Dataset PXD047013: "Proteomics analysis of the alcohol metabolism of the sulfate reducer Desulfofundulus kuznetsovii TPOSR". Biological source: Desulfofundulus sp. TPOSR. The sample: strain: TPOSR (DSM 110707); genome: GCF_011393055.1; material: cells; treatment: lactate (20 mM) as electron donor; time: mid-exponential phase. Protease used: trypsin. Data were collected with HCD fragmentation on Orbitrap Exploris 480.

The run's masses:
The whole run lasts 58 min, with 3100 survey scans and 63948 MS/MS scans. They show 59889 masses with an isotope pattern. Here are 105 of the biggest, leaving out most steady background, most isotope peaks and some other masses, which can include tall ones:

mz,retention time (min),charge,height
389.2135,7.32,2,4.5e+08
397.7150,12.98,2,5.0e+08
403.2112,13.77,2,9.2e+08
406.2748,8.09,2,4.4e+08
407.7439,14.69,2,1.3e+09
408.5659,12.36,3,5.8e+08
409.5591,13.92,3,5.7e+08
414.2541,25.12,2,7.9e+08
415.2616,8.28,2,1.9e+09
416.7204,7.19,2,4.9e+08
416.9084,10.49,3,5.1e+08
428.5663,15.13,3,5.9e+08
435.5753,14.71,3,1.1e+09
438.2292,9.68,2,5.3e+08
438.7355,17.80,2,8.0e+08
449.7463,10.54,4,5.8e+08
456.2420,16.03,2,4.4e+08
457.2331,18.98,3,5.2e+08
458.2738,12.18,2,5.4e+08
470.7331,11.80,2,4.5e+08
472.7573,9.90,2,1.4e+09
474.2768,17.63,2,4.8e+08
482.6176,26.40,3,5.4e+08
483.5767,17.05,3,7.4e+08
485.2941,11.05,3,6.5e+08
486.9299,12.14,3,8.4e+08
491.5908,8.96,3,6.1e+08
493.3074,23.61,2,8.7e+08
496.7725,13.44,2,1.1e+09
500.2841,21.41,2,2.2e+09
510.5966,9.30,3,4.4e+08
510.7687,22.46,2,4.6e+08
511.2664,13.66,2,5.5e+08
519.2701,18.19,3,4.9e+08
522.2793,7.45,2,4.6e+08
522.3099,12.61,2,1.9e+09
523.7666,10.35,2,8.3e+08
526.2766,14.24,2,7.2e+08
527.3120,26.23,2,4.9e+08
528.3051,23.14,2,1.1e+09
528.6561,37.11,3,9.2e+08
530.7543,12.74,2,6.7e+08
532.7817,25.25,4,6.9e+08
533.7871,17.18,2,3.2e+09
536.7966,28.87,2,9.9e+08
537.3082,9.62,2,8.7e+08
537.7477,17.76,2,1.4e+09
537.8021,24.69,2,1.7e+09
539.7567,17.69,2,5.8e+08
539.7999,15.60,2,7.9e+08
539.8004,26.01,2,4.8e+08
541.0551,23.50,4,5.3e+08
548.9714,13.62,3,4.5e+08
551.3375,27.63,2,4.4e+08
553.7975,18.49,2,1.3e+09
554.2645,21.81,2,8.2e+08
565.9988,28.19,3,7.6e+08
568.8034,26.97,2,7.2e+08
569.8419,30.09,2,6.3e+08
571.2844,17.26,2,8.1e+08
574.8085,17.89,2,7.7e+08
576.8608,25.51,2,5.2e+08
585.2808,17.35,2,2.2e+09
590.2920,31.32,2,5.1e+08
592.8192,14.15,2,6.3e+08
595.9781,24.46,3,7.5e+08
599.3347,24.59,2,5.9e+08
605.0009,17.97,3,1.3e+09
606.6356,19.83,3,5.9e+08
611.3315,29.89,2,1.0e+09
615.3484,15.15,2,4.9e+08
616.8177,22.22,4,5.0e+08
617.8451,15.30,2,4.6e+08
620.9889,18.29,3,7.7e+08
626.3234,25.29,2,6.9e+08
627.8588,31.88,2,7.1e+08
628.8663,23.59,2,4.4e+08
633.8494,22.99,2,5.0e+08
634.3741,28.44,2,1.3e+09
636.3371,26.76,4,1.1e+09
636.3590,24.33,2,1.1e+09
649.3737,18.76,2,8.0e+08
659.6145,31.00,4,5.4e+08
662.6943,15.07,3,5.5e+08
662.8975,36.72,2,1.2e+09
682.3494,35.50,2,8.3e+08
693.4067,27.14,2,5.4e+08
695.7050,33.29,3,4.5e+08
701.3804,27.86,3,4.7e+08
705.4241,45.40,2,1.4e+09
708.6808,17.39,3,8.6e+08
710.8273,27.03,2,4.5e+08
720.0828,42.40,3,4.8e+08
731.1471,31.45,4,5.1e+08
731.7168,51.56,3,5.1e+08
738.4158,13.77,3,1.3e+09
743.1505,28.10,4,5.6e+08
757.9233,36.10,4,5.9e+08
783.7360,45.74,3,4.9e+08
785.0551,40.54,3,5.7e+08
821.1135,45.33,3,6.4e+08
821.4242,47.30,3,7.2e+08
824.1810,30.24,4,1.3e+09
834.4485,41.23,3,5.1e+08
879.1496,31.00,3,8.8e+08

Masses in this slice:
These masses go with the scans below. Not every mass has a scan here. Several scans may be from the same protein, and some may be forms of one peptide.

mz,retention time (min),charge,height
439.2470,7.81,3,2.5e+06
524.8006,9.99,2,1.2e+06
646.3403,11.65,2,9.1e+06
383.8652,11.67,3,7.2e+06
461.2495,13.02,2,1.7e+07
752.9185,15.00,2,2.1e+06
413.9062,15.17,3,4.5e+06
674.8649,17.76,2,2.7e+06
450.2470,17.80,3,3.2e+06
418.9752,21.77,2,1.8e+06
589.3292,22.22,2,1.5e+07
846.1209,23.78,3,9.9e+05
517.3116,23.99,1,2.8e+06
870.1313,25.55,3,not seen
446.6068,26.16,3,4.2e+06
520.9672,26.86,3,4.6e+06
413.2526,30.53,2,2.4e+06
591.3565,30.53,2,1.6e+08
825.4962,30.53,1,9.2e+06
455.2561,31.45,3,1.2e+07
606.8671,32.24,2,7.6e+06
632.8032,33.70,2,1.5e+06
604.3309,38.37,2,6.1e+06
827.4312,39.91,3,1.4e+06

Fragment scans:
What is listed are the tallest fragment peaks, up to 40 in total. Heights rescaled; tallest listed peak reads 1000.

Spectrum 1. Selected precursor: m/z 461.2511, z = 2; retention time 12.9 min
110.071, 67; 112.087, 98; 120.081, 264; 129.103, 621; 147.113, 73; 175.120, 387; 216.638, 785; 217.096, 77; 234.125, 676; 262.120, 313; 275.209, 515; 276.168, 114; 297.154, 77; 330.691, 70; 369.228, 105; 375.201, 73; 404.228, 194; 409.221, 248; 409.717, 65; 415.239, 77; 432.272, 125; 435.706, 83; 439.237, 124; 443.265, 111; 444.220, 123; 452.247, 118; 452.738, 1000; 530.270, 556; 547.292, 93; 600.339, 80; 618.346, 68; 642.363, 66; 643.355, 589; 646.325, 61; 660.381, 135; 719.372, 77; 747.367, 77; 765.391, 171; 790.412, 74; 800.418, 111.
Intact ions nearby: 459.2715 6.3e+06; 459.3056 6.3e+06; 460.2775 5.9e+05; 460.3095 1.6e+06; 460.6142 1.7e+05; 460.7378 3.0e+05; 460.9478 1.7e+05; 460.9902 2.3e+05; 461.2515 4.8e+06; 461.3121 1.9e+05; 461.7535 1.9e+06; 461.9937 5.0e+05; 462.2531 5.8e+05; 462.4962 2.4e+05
Matched peaks: y1 +R = 175.120 | y2 +T = 276.168 | y3 +R = 432.272 | y4 +D = 547.292 | y5 +I = 660.381 | y5(2+) = 330.691 | y6(2+) +F = 404.228 | b2 +NF = 262.120 | b3 +I = 375.201 | b5 +DR = 646.325 | b6 +T = 747.367 | y3-NH3 = 415.239 | y4-NH3 = 530.270 | y5-H2O = 642.363 | y5-NH3 = 643.355 | y6-NH3 = 790.412 | a2 = 234.125 | precursor-H2O(2+) = 452.247 | precursor-NH3(2+) = 452.738 | R-NH3 immonium = 112.087 | F immonium = 120.081
Proposed peptide: NFIDRTR
Confidence in the match: 0.99
From: Flavodoxin family protein (GFC01_00905, A0A6N7ILK0, Desulfofundulus thermobenzoicus)

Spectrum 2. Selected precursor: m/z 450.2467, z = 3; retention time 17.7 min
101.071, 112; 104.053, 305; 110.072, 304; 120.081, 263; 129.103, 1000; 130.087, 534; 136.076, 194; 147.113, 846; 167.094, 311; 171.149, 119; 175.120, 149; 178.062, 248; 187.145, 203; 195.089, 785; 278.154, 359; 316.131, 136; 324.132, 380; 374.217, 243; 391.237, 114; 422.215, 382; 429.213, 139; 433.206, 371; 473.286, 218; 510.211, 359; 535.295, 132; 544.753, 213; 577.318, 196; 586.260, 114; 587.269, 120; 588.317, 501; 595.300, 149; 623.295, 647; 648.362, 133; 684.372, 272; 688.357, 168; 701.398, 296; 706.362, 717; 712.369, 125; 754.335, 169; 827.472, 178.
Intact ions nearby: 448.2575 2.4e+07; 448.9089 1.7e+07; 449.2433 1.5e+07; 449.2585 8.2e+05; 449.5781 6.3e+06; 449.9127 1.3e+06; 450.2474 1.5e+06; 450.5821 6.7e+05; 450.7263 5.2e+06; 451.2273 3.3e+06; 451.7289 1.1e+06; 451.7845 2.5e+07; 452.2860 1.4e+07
Matched peaks: y1 +R = 175.120 | y3 +QA = 374.217 | y4 +V = 473.286 | y5 +D = 588.317 | y6 +L = 701.398 | y6-NH3 = 684.372 | Q immonium = 101.071 | Y immonium = 136.076
Proposed peptide: IKNEYLDVQAR
Confidence in the match: 0.99
From: Flagellar hook-associated protein 1 (flgK, A0A1M6K404, Desulfofundulus thermosubterraneus)

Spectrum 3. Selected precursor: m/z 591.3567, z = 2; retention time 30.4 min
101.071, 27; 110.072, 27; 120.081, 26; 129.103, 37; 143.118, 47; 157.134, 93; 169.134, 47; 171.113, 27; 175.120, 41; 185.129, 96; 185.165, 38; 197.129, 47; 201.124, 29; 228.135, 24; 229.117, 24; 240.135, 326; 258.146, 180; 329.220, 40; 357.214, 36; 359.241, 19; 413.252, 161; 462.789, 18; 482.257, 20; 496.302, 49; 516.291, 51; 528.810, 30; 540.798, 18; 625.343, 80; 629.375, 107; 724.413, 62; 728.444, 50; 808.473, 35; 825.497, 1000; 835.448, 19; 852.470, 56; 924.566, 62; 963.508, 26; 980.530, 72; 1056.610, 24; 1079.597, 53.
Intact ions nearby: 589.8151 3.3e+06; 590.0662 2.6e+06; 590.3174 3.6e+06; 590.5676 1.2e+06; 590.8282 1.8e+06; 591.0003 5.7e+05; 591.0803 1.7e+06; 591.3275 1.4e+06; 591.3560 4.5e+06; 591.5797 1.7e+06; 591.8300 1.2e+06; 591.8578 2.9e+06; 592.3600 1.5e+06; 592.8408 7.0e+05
Matched peaks: y1 +R = 175.120 | y4 +NLN = 516.291 | y5 +I = 629.375 | y6 +V = 728.444 | y7 +P = 825.497 | y7(2+) = 413.252 | y8 +V = 924.566 | y8(2+) = 462.789 | b3 +GSI = 258.146 | b4 +V = 357.214 | y7-NH3 = 808.473 | b3-H2O = 240.135 | a4 = 329.220 | internal VP-CO = 169.134 | internal VP = 197.129 | internal SI = 201.124 | internal IN = 228.135
Proposed peptide: GSIVPVINLNR
Confidence in the match: 0.99
From: Chemotaxis protein CheW (SAMN02745219_00455, A0A1M6BNE9, Desulfofundulus thermosubterraneus)

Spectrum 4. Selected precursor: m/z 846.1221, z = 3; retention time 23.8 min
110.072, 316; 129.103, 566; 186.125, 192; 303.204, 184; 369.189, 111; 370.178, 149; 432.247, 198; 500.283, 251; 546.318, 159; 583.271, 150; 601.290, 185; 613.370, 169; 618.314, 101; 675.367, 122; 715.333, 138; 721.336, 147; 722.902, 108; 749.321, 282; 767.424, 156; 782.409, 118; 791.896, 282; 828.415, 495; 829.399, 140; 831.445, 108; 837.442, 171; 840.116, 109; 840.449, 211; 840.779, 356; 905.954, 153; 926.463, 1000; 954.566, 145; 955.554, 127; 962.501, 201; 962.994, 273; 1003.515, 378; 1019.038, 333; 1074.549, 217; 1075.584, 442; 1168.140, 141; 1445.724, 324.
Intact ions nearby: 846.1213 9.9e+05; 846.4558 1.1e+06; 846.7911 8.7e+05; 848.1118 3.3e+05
Matched peaks: y3 +GVK = 303.204 | y4 +E = 432.247 | y10 = 1003.515 | y11 +A = 1074.549 | y16 = 1445.724 | y17(2+) +H = 791.896 | y19(2+) +EV = 905.954 | y20(2+) +I = 962.501 | y21(2+) +I = 1019.038 | y22(2+) +L = 1075.584 | y24(2+) +GK = 1168.140 | b5 = 500.283 | b6 +I = 613.370 | b9 +IEV = 954.566 | b10(2+) +H = 546.318 | b14(2+) = 675.367 | b16(2+) +LA = 767.424 | y1-H2O = 129.103 | b4-H2O = 369.189 | b4-NH3 = 370.178 | b15-H2O(2+) = 722.902 | precursor-H2O(3+) = 840.116 | precursor-NH3(3+) = 840.449 | internal GK = 186.125 | H immonium = 110.072 | precursor-NH3(3+) iso1 = 840.779 | y20(2+) iso1 = 962.994
Proposed peptide: SNGKLIIEVHGGGSLAGDQTAVEGVK
Confidence in the match: 0.99
From: DctP family TRAP transporter solute-binding subunit (GFC01_00345, A0A6N7IM54, Desulfofundulus thermobenzoicus)

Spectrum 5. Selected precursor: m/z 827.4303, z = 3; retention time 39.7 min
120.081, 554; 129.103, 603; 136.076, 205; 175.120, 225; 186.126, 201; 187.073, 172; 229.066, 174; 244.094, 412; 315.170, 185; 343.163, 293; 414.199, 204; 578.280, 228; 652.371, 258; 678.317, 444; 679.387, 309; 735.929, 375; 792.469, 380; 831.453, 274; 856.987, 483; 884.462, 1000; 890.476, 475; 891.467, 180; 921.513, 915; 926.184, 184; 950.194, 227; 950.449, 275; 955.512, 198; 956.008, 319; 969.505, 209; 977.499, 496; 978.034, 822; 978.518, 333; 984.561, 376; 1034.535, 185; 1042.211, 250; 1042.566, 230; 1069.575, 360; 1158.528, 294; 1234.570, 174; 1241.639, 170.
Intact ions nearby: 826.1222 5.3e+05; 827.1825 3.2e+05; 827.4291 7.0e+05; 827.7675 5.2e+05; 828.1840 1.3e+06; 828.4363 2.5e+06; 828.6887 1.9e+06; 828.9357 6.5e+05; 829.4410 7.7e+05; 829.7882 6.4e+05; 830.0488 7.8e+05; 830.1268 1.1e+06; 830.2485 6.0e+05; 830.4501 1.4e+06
Matched peaks: y1 +R = 175.120 | y7 = 890.476 | y14(2+) = 884.462 | y15(2+) +W = 977.499 | b2 +DA = 187.073 | b3 +G = 244.094 | b4 +V = 343.163 | b5 +A = 414.199 | a4 = 315.170 | F immonium = 120.081 | Y immonium = 136.076
Proposed peptide: DAGVAIWPQFYDKVPKDFIDR
Confidence in the match: 0.90
From: DctP family TRAP transporter solute-binding subunit (GFC01_00345, A0A6N7IM54, Desulfofundulus thermobenzoicus)

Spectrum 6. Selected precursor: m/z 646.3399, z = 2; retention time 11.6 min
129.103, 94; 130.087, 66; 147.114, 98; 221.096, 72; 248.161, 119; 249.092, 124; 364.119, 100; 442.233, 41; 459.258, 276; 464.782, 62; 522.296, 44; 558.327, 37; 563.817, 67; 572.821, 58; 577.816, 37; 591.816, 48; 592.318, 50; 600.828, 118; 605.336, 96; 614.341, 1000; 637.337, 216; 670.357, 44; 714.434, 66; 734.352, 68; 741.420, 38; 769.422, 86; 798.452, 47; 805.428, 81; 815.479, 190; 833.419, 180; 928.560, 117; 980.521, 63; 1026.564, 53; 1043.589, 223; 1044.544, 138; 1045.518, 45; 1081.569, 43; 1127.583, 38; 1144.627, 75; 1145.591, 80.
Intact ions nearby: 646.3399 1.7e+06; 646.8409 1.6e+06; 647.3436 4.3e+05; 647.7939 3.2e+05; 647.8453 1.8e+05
Matched peaks: y1 +K = 147.114 | y2 +T = 248.161 | y4 +PN = 459.258 | y5 +V = 558.327 | y6 +R = 714.434 | y7 +T = 815.479 | y8 +I = 928.560 | y8(2+) = 464.782 | y9 +D = 1043.589 | y9(2+) = 522.296 | y10 +T = 1144.627 | y10(2+) = 572.821 | b2 +M[+15.9949]T = 249.092 | b3 +D = 364.119 | b6 +ITR = 734.352 | b7 +V = 833.419 | y1-H2O = 129.103 | y1-NH3 = 130.087 | y4-NH3 = 442.233 | y7-NH3 = 798.452 | y9-NH3 = 1026.564 | y10-H2O(2+) = 563.817 | b6-CH4SO = 670.357 | b7-CH4SO = 769.422 | b9-CH4SO = 980.521 | b10-CH4SO = 1081.569 | a2 = 221.096 | a7 = 805.428 | precursor-CH4SO(2+) = 614.341 | precursor-H2O(2+) = 637.337
Proposed peptide: M[+15.9949]TDITRVPNTK
Confidence in the match: 0.99
From: Chemotaxis protein CheW (SAMN02745219_00455, A0A1M6BNE9, Desulfofundulus thermosubterraneus)

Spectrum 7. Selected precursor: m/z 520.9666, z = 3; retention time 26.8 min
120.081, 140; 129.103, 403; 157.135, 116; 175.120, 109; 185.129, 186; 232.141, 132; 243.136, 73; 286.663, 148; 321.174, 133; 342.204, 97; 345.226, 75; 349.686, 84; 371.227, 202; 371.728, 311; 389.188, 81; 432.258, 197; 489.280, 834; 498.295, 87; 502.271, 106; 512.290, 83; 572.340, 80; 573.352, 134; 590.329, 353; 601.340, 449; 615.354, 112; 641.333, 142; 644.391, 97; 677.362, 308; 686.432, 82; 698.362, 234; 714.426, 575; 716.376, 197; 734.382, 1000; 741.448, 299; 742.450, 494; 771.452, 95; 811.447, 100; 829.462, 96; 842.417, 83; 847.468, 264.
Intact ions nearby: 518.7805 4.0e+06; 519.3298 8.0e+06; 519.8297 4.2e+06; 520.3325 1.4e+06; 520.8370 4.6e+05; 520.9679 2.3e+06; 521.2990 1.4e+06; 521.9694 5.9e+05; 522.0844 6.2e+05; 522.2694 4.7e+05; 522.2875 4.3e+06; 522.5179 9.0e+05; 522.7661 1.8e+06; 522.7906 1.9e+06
Matched peaks: y1 +R = 175.120 | y2 +G = 232.141 | y3 +I = 345.226 | y4 +S = 432.258 | y5 +G = 489.280 | y6 +T = 590.329 | y7 +S = 677.362 | y8 +G = 734.382 | y9 +L = 847.468 | b5 = 601.340 | b6 +I = 714.426 | y6-H2O(2+) = 286.663 | y8-H2O = 716.376 | y9-H2O = 829.462 | b4-H2O = 512.290 | a6 = 686.432 | internal IA-CO = 157.135 | internal IA = 185.129
Proposed peptide: MK[+14.0157]E[+14.0157]IAILGSTGSIGR
Confidence in the match: 0.85
From: 1-deoxy-D-xylulose 5-phosphate reductoisomerase (dxr, A0A6N7ISN3, Desulfofundulus thermobenzoicus)

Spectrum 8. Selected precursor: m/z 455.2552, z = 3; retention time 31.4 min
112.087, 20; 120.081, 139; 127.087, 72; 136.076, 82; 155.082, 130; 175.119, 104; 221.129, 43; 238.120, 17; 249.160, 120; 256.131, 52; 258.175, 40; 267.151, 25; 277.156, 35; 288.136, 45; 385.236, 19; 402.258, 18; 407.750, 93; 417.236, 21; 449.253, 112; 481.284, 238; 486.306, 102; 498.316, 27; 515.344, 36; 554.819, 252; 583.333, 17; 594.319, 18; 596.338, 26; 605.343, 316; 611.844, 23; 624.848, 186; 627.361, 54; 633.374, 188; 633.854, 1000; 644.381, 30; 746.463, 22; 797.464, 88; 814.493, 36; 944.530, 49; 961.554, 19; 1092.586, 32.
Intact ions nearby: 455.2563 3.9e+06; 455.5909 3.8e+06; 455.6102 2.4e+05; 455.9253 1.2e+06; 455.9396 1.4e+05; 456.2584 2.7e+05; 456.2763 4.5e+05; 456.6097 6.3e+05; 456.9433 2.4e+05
Matched peaks: y1 +R = 175.119 | y3 +AR = 402.258 | y4 +I = 515.344 | y4(2+) = 258.175 | y5 +E = 644.381 | y7 +GL = 814.493 | y7(2+) = 407.750 | y8 +F = 961.554 | y8(2+) = 481.284 | y9(2+) +F = 554.819 | y10(2+) +T = 605.343 | y11(2+) +G = 633.854 | b2 +PG = 155.082 | b3 +T = 256.131 | y3-NH3 = 385.236 | y4-NH3 = 498.316 | y5-NH3 = 627.361 | y7-NH3 = 797.464 | y8-NH3 = 944.530 | y10-H2O(2+) = 596.338 | y11-H2O(2+) = 624.848 | b3-H2O = 238.120 | a2 = 127.087 | precursor-H2O(3+) = 449.253 | R-NH3 immonium = 112.087 | F immonium = 120.081
Proposed peptide: PGTFFGLEIARR
Confidence in the match: 0.99
From: Flagellar hook-associated protein 1 (flgK, A0A1M6K404, Desulfofundulus thermosubterraneus)

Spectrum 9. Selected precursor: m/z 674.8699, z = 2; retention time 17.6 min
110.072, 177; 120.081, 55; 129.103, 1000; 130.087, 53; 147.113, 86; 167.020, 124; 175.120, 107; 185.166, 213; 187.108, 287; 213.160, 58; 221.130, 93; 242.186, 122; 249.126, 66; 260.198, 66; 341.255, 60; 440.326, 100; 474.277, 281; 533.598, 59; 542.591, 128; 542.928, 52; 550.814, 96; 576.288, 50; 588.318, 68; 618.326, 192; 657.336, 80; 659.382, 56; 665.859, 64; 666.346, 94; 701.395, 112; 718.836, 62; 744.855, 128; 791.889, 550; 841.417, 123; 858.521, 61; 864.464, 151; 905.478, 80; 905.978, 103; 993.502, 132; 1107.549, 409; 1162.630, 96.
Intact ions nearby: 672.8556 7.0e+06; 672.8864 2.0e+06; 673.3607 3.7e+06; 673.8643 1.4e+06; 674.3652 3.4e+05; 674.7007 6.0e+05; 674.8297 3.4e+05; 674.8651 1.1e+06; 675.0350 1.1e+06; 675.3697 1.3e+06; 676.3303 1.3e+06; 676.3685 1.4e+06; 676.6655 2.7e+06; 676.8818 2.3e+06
The same neutral mass as scan 2, at another charge and at about the same time. Recurring here: that scan's y1, y5 and y6.
Matched peaks: y1 +R = 175.120 | y5 = 588.318 | y6 +L = 701.395 | y7 +Y = 864.464 | y8 +E = 993.502 | y9 +N = 1107.549 | y10(2+) +K = 618.326 | b2 +IK = 242.186 | precursor-H2O(2+) = 665.859 | precursor-NH3(2+) = 666.346
Proposed peptide: IKNEYLDVQAR
Confidence in the match: 0.99
From: Flagellar hook-associated protein 1 (flgK, A0A1M6K404, Desulfofundulus thermosubterraneus)

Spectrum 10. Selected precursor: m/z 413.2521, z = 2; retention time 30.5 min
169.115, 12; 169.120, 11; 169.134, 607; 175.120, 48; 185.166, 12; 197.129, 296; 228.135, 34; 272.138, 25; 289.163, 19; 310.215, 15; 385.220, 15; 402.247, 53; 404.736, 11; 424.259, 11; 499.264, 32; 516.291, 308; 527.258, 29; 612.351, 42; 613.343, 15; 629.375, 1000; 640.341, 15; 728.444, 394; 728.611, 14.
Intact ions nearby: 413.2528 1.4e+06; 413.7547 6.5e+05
Compared with scan 3, the neutral mass is about 356.21 Da lighter. The two peak together, so the shorter may have broken off the longer in the ion source. The peaks in common include that scan's y1, y4, y5 and y6.
Matched peaks: y1 +R = 175.120 | y2 +N = 289.163 | y3 +L = 402.247 | y4 +N = 516.291 | y5 +I = 629.375 | y6 +V = 728.444 | b2 +PV = 197.129 | b3 +I = 310.215 | b4 +N = 424.259 | y2-NH3 = 272.138 | y3-NH3 = 385.220 | y4-NH3 = 499.264 | y5-NH3 = 612.351 | a2 = 169.134 | precursor-NH3(2+) = 404.736 | internal IN = 228.135
Proposed peptide: PVINLNR
Confidence in the match: 0.99
From: Chemotaxis protein CheW (SAMN02745219_00455, A0A1M6BNE9, Desulfofundulus thermosubterraneus)

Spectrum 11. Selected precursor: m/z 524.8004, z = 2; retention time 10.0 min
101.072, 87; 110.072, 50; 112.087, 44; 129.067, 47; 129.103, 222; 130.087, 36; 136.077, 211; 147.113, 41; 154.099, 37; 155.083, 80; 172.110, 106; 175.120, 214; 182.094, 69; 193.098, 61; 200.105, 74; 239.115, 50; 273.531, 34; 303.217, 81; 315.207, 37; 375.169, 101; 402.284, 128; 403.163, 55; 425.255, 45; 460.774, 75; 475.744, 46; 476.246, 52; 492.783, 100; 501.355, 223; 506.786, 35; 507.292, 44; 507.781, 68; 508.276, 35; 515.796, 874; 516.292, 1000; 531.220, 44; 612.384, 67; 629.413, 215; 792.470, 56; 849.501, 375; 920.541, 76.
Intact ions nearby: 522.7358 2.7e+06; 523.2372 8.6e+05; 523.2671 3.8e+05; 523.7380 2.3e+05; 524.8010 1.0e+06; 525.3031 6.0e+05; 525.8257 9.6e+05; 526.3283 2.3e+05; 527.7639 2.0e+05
Matched peaks: y1 +R = 175.120 | y2 +K = 303.217 | y3 +V = 402.284 | y4 +V = 501.355 | y5 +Q = 629.413 | y5(2+) = 315.207 | y6 +Y = 792.470 | y7 +G = 849.501 | y7(2+) = 425.255 | y8 +A = 920.541 | y8(2+) = 460.774 | b2 +QA = 200.105 | y5-NH3 = 612.384 | b2-H2O = 182.094 | b3-H2O = 239.115 | b4-NH3 = 403.163 | b5-NH3 = 531.220 | a1 = 101.072 | a2 = 172.110 | precursor-H2O(2+) = 515.796 | precursor-NH3(2+) = 516.292 | internal AG = 129.067 | R-NH3 immonium = 112.087 | Y immonium = 136.077
Proposed peptide: QAGYQVVKR
Confidence in the match: 0.99
From: Prephenate dehydrogenase (SAMN02745219_02017, A0A1M6HH76, Desulfofundulus thermosubterraneus)

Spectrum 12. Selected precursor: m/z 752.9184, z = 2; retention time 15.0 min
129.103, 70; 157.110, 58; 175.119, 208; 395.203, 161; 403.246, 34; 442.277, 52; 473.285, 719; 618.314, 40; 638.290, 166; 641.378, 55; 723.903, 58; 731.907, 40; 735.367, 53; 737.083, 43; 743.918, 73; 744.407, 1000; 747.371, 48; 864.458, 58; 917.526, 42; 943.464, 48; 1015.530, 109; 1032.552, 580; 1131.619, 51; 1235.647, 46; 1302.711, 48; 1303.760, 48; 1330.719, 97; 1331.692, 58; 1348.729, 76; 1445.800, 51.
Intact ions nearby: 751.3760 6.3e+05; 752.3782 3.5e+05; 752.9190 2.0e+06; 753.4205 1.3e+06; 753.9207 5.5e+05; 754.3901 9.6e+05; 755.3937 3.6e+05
Matched peaks: y1 +R = 175.119 | y4 +VQA = 473.285 | y7 +YLD = 864.458 | y10 +KNE = 1235.647 | y11 +I = 1348.729 | b5 = 641.378 | b7 +YL = 917.526 | b8 +D = 1032.552 | b9 +V = 1131.619 | b11 +QA = 1330.719 | y1-H2O = 157.110 | y11-NH3 = 1331.692 | b8-NH3 = 1015.530 | precursor-H2O(2+) = 743.918 | precursor-NH3(2+) = 744.407
Proposed peptide: RIKNEYLDVQAR
Confidence in the match: 0.99
From: Flagellar hook-associated protein 1 (flgK, A0A1M6K404, Desulfofundulus thermosubterraneus)

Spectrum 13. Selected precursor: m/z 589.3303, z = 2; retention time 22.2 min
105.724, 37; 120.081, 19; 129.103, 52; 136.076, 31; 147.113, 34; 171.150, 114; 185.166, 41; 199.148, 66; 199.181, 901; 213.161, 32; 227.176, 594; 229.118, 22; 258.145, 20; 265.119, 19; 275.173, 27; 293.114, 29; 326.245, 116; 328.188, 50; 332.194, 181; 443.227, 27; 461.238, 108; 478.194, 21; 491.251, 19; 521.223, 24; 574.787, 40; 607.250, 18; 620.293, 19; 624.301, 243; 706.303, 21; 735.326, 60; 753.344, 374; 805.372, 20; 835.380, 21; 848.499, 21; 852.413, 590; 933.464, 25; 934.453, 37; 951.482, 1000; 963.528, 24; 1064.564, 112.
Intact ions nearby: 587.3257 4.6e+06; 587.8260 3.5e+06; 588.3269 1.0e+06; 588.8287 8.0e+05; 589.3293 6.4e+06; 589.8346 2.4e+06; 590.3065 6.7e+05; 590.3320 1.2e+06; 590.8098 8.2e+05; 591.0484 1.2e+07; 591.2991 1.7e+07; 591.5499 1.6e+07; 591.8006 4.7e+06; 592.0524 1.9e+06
Matched peaks: y1 +K = 147.113 | y2 +Q = 275.173 | y3 +G = 332.194 | y4 +E = 461.238 | y5 +Y = 624.301 | y6 +E = 753.344 | y7 +V = 852.413 | y8 +V = 951.482 | y9 +I = 1064.564 | b2 +II = 227.176 | b3 +V = 326.245 | y1-H2O = 129.103 | y2-NH3 = 258.145 | y4-H2O = 443.227 | y7-NH3 = 835.380 | y8-H2O = 933.464 | y8-NH3 = 934.453 | a2 = 199.181 | internal IV-CO = 185.166 | internal IV = 213.161 | internal VE = 229.118 | internal EY-CO = 265.119 | internal EY = 293.114 | internal VVE = 328.188 | internal YEGQ = 478.194 | internal VVEY = 491.251 | internal VEYE = 521.223 | Y immonium = 136.076
Proposed peptide: IIVVEYEGQK
Confidence in the match: 0.99
From: Chemotaxis protein CheW (SAMN02745219_00455, A0A1M6BNE9, Desulfofundulus thermosubterraneus)

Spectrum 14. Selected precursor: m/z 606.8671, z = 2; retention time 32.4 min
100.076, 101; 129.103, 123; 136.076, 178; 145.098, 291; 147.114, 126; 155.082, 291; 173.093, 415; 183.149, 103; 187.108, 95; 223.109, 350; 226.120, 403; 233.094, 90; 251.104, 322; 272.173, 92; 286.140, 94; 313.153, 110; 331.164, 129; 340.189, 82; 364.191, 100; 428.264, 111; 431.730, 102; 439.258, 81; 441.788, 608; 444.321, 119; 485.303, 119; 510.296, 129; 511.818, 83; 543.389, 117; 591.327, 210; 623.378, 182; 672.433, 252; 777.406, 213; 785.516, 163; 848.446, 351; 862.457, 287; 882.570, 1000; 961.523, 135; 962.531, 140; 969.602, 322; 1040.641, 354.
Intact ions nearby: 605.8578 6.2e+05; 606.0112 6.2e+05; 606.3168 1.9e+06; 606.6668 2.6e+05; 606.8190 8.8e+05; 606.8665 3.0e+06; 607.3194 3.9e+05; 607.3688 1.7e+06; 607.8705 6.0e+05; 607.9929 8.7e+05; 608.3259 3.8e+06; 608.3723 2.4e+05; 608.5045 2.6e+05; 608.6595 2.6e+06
Matched peaks: y1 +K = 147.114 | y4 +ALL = 444.321 | y5 +V = 543.389 | y6 +E = 672.433 | y7 +I = 785.516 | y8 +P = 882.570 | y8(2+) = 441.788 | y9 +S = 969.602 | y9(2+) = 485.303 | y10 +A = 1040.641 | b2 +AT = 173.093 | b4 +AS = 331.164 | y1-H2O = 129.103 | y10-H2O(2+) = 511.818 | b2-H2O = 155.082 | b3-H2O = 226.120 | b4-H2O = 313.153 | a2 = 145.098 | internal PIE = 340.189 | internal PIEV = 439.258 | internal PIEVA = 510.296 | internal PIEVAL = 623.378
Proposed peptide: ATASPIEVALLK
Confidence in the match: 0.99
From: DctP family TRAP transporter solute-binding subunit (GFC01_00345, A0A6N7IM54, Desulfofundulus thermobenzoicus)
Likely co-fragmented peptide: SYIAWYGVPR, 2+, precursor 606.32. Ions: b2 = 251.104 | y2 = 272.173 | b3 = 364.191 | y4 = 428.264 | y5 = 591.327 | y6 = 777.406 | y7 = 848.446 | y8 = 961.523

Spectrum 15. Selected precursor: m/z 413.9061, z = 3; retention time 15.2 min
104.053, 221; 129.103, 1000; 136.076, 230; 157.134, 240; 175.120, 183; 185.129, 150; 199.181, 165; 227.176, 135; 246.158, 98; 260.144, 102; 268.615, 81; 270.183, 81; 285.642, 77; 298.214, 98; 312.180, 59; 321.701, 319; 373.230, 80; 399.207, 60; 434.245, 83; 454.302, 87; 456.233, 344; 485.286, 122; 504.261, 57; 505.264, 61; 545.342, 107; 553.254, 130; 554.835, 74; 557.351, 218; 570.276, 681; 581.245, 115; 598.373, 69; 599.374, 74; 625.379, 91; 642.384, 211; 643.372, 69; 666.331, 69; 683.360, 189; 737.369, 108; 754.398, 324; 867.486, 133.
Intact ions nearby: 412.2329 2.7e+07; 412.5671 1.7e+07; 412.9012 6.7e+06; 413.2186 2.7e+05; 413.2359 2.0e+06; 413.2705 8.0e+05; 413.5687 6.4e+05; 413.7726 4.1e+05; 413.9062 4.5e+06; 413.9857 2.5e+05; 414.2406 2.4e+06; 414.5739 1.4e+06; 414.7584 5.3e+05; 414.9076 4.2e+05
Matched peaks: y1 +R = 175.120 | y2 +H = 312.180 | y3 +S = 399.207 | y4 +G = 456.233 | y5 +N = 570.276 | y5(2+) = 285.642 | y6 +I = 683.360 | y7 +A = 754.398 | y8 +L = 867.486 | y8(2+) = 434.245 | y10(2+) +KI = 554.835 | b2 +MK = 260.144 | b3 +I = 373.230 | b5 +LA = 557.351 | y5-NH3 = 553.254 | y6-NH3 = 666.331 | y7-NH3 = 737.369 | internal LA-CO = 157.134 | internal LA = 185.129 | internal IL-CO = 199.181 | internal IL = 227.176 | internal ILA = 298.214 | M immonium = 104.053
Proposed peptide: MKILAINGSHR
Confidence in the match: 0.99
From: Flavodoxin family protein (GFC01_00905, A0A6N7ILK0, Desulfofundulus thermobenzoicus)

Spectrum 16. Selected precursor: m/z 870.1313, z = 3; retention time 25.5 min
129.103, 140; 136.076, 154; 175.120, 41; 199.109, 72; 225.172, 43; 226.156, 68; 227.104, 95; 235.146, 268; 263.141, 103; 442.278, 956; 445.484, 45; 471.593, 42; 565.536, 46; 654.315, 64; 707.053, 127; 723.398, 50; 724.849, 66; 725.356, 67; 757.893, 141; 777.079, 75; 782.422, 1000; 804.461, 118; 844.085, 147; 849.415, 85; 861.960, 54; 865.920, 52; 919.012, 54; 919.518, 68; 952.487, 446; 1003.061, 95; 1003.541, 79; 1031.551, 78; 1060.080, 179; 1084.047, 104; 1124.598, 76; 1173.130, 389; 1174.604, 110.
Matched peaks: y1 +R = 175.120 | y4 +PGL = 442.278 | y19(2+) = 919.012 | y21(2+) +PA = 1003.061 | y23(2+) +GG = 1060.080 | y24(2+) +E = 1124.598 | y25(2+) +P = 1173.130 | y25(3+) = 782.422 | b2 +YV = 263.141 | a2 = 235.146 | internal PE-CO = 199.109 | internal PE = 227.104 | Y immonium = 136.076 | y19(2+) iso1 = 919.518
Proposed peptide: YVPEGGPAGGDGGRGGNVILKVDPGLR isolated at M+1
Confidence in the match: 0.90
From: GTPase Obg (obg, A0A1M6FI30, Desulfofundulus thermosubterraneus)

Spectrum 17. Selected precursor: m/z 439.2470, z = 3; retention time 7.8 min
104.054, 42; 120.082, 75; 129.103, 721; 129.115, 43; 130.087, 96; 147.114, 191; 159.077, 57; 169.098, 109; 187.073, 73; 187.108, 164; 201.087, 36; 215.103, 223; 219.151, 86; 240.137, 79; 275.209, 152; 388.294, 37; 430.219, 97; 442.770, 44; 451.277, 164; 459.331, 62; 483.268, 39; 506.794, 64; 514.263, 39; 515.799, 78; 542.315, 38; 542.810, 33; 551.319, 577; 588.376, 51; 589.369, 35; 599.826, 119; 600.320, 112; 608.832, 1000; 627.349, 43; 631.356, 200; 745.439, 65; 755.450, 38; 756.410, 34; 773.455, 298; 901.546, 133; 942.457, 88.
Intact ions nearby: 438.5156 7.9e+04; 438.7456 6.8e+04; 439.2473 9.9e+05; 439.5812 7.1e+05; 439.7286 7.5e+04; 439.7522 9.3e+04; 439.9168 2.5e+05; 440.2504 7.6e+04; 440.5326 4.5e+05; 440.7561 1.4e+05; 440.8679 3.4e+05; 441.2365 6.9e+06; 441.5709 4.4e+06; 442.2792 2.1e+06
Matched peaks: y1 +K = 147.114 | y2 +K = 275.209 | y3 +L = 388.294 | y4 +A = 459.331 | y5 +E = 588.376 | y7 +GQ = 773.455 | y8 +K = 901.546 | y8(2+) = 451.277 | y9(2+) +E = 515.799 | y10(2+) +A = 551.319 | y11(2+) +D = 608.832 | b2 +VD = 215.103 | y1-H2O = 129.103 | y1-NH3 = 130.087 | y7-H2O = 755.450 | y8-NH3(2+) = 442.770 | y9-H2O(2+) = 506.794 | y10-H2O(2+) = 542.315 | y10-NH3(2+) = 542.810 | y11-H2O(2+) = 599.826 | y11-NH3(2+) = 600.320 | a2 = 187.108 | internal DA-CO = 159.077 | internal DA = 187.073 | internal AE = 201.087
Proposed peptide: VDAEKGQEALKK
Confidence in the match: 0.99
From: DctP family TRAP transporter solute-binding subunit (GFC01_00345, A0A6N7IM54, Desulfofundulus thermobenzoicus)

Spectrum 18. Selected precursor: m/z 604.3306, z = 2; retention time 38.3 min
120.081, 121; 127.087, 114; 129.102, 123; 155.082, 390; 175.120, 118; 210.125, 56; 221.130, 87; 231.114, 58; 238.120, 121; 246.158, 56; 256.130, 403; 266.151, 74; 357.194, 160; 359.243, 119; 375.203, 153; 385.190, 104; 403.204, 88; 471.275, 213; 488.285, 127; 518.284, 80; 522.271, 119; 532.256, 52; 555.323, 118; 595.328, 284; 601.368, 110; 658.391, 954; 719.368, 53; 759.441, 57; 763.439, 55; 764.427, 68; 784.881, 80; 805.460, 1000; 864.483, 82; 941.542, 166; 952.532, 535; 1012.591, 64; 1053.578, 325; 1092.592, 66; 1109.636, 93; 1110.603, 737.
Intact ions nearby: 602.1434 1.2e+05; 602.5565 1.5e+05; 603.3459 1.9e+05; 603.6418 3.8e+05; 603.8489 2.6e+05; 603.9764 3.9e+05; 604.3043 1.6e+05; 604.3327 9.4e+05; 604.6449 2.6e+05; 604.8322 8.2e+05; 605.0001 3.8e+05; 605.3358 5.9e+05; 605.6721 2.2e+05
Against scan 8, the neutral mass is about 156.10 Da lighter. The peaks in common include that scan's b2, b3 and y1. Shifted by that mass: scan 8's y3 to 246.158 (y2 here), y4 to 359.243 (y3 here), y5 to 488.285 (y4 here), y7 to 658.391 (y6 here), y8 to 805.460 (y7 here).
Matched peaks: y1 +R = 175.120 | y2 +A = 246.158 | y3 +I = 359.243 | y4 +E = 488.285 | y5 +L = 601.368 | y6 +G = 658.391 | y7 +F = 805.460 | y8 +F = 952.532 | y9 +T = 1053.578 | y10 +G = 1110.603 | b2 +PG = 155.082 | b3 +T = 256.130 | b4 +F = 403.204 | y9-H2O(2+) = 518.284 | y10-H2O = 1092.592 | b3-H2O = 238.120 | b4-H2O = 385.190 | b5-H2O = 532.256 | a2 = 127.087 | a4 = 375.203 | precursor-H2O(2+) = 595.328 | F immonium = 120.081
Proposed peptide: PGTFFGLEIAR
Confidence in the match: 0.99
From: Flagellar hook-associated protein 1 (flgK, A0A1M6K404, Desulfofundulus thermosubterraneus)

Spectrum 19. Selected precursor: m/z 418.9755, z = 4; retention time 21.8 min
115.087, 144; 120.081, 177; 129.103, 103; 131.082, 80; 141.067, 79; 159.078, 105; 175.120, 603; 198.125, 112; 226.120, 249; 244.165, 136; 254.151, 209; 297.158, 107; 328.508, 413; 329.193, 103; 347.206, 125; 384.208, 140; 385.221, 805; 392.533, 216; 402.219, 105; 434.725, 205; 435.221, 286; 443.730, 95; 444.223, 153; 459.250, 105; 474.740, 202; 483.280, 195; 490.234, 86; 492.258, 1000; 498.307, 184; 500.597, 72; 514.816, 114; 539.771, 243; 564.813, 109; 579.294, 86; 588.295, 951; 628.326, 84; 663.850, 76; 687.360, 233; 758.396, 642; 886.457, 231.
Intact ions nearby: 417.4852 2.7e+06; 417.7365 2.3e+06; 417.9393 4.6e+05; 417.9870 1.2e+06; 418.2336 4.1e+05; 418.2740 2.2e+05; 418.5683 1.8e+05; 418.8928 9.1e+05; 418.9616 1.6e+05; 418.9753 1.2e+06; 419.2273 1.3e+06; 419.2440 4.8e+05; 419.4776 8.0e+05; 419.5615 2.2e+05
Matched peaks: y1 +R = 175.120 | y3 +AT = 347.206 | y4 +D[-18.0106] = 444.223 | y8(2+) = 490.234 | y9(2+) +V = 539.771 | y10(2+) +P = 588.295 | y10(3+) = 392.533 | b3 +RLD = 385.221 | b4 +L = 498.307 | b8(2+) = 483.280 | b9(2+) +Y = 564.813 | b11(2+) +TD[-18.0106] = 663.850 | y3-H2O = 329.193 | y10-H2O(2+) = 579.294
Proposed peptide: RLDLPVRDYTD[-18.0106]ATR
Confidence in the match: 0.75
Other contenders: RLDLPVRDYT[-18.0106]DATR 0.10
The peaks do not settle the modification site.
From: Chemotaxis protein CheW (SAMN02745219_00455, A0A1M6BNE9, Desulfofundulus thermosubterraneus)

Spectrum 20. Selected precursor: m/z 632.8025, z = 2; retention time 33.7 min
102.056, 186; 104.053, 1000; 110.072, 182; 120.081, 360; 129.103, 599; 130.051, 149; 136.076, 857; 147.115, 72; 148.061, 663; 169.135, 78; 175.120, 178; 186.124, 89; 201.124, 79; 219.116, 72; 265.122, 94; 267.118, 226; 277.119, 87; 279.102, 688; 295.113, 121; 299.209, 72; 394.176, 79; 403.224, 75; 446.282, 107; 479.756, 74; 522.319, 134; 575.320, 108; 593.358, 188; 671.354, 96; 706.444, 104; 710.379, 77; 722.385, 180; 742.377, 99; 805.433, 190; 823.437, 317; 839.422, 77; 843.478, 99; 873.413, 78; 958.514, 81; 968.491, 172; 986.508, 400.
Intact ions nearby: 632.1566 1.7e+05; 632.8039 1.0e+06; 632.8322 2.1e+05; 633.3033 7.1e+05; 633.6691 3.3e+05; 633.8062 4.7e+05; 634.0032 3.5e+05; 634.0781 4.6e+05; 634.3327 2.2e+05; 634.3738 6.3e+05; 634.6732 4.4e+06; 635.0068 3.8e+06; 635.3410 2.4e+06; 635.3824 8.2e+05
Matched peaks: y1 +E = 148.061 | y2 +M = 279.102 | b3 +IGK = 299.209 | b4 +F = 446.282 | b5 +E = 575.320 | b6 +F = 722.385 | b7 +T = 823.437 | b8 +Y = 986.508 | y1-H2O = 130.051 | b7-H2O = 805.433 | b8-H2O = 968.491 | internal GK = 186.124 | internal YM-CO = 267.118 | internal FE = 277.119 | internal YM = 295.113 | E immonium = 102.056 | M immonium = 104.053 | F immonium = 120.081 | Y immonium = 136.076
Proposed peptide: IGKFEFTYME
Confidence in the match: 0.99
From: GTPase Obg (obg, A0A1M6FI30, Desulfofundulus thermosubterraneus)

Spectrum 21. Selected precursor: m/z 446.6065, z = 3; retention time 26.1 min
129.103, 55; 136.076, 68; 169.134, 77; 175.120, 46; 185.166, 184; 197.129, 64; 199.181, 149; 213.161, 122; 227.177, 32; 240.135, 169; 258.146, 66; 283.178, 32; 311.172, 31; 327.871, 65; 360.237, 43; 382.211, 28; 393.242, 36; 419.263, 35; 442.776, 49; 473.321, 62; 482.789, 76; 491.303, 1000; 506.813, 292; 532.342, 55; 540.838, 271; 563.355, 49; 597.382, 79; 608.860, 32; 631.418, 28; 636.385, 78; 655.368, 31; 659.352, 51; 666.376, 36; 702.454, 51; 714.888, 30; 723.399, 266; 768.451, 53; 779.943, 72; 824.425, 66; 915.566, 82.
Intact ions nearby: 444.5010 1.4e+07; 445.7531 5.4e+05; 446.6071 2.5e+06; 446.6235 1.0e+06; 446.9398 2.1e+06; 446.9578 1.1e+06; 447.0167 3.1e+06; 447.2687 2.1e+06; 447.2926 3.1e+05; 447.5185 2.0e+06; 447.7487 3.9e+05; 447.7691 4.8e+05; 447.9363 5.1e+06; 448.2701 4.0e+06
Against scan 3, this peptide measures about 156.10 Da heavier. Shared peaks include that scan's b3 and y1. Shifted by that mass, divided by the ion's charge: that scan's y7(2+) to 491.303 (y8(2+) here), y8(2+) to 540.838 (y9(2+) here).
Matched peaks: y1 +R = 175.120 | y6(2+) = 393.242 | y7(2+) +V = 442.776 | y8(2+) +P = 491.303 | y9(2+) +V = 540.838 | y10(2+) +I = 597.382 | b3 +GSI = 258.146 | y5-NH3 = 655.368 | y6-NH3 = 768.451 | y8-NH3(2+) = 482.789 | b3-H2O = 240.135 | internal VP-CO = 169.134 | internal IV-CO = 185.166 | internal VP = 197.129 | internal IV = 213.161
Proposed peptide: GSIVPVINLNRR
Confidence in the match: 0.99
From: Chemotaxis protein CheW (SAMN02745219_00455, A0A1M6BNE9, Desulfofundulus thermosubterraneus)

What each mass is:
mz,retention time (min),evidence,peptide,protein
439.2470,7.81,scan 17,VDAEKGQEALKK,DctP family TRAP transporter solute-binding subunit (A0A6N7IM54)
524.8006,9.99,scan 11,QAGYQVVKR,Prephenate dehydrogenase (A0A1M6HH76)
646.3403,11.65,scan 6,M[+15.9949]TDITRVPNTK,Chemotaxis protein CheW (A0A1M6BNE9)
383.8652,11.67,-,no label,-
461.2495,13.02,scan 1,NFIDRTR,Flavodoxin family protein (A0A6N7ILK0)
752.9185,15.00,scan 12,RIKNEYLDVQAR,flgK
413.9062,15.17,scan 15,MKILAINGSHR,Flavodoxin family protein (A0A6N7ILK0)
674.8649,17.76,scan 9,IKNEYLDVQAR,flgK
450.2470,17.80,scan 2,IKNEYLDVQAR,flgK
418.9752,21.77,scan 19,RLDLPVRDYTD[-18.0106]ATR (site uncertain),Chemotaxis protein CheW (A0A1M6BNE9)
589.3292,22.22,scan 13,IIVVEYEGQK,Chemotaxis protein CheW (A0A1M6BNE9)
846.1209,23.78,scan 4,SNGKLIIEVHGGGSLAGDQTAVEGVK,DctP family TRAP transporter solute-binding subunit (A0A6N7IM54)
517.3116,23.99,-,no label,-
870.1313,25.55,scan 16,YVPEGGPAGGDGGRGGNVILKVDPGLR isolated at M+1,obg
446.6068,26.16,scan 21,GSIVPVINLNRR,Chemotaxis protein CheW (A0A1M6BNE9)
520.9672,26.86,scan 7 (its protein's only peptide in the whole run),MK[+14.0157]E[+14.0157]IAILGSTGSIGR,dxr (rests on one peptide)
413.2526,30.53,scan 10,PVINLNR,Chemotaxis protein CheW (A0A1M6BNE9)
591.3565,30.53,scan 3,GSIVPVINLNR,Chemotaxis protein CheW (A0A1M6BNE9)
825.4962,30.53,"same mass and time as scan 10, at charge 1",PVINLNR,Chemotaxis protein CheW (A0A1M6BNE9)
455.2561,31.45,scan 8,PGTFFGLEIARR,flgK
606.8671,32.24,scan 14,ATASPIEVALLK,DctP family TRAP transporter solute-binding subunit (A0A6N7IM54)
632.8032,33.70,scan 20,IGKFEFTYME,obg
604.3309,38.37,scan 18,PGTFFGLEIAR,flgK
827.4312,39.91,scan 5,DAGVAIWPQFYDKVPKDFIDR,DctP family TRAP transporter solute-binding subunit (A0A6N7IM54)

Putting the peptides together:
- Scans 1 and 15: 2 peptides of Flavodoxin family protein (GFC01_00905, A0A6N7ILK0, Desulfofundulus thermobenzoicus). These scans cover residues 1-11 and 96-102 of its 208 residues.
- Scans 2, 8, 9, 12 and 18: 4 peptides of Flagellar hook-associated protein 1 (flgK, A0A1M6K404, Desulfofundulus thermosubterraneus). These scans cover residues 2-13 and 75-86 of its 513 residues.
- Scans 3, 6, 10, 13, 19 and 21: 6 peptides of Chemotaxis protein CheW (SAMN02745219_00455, A0A1M6BNE9, Desulfofundulus thermosubterraneus). These scans cover residues 30-40 and 51-85 of its 137 residues.
- Scans 4, 5, 14 and 17: 4 peptides of DctP family TRAP transporter solute-binding subunit (GFC01_00345, A0A6N7IM54, Desulfofundulus thermobenzoicus). These scans cover residues 88-113, 206-217, 306-317 and 338-358 of its 364 residues.
- Scans 16 and 20: 2 peptides of GTPase Obg (obg, A0A1M6FI30, Desulfofundulus thermosubterraneus). These scans cover residues 38-64 and 423-432 of its 432 residues.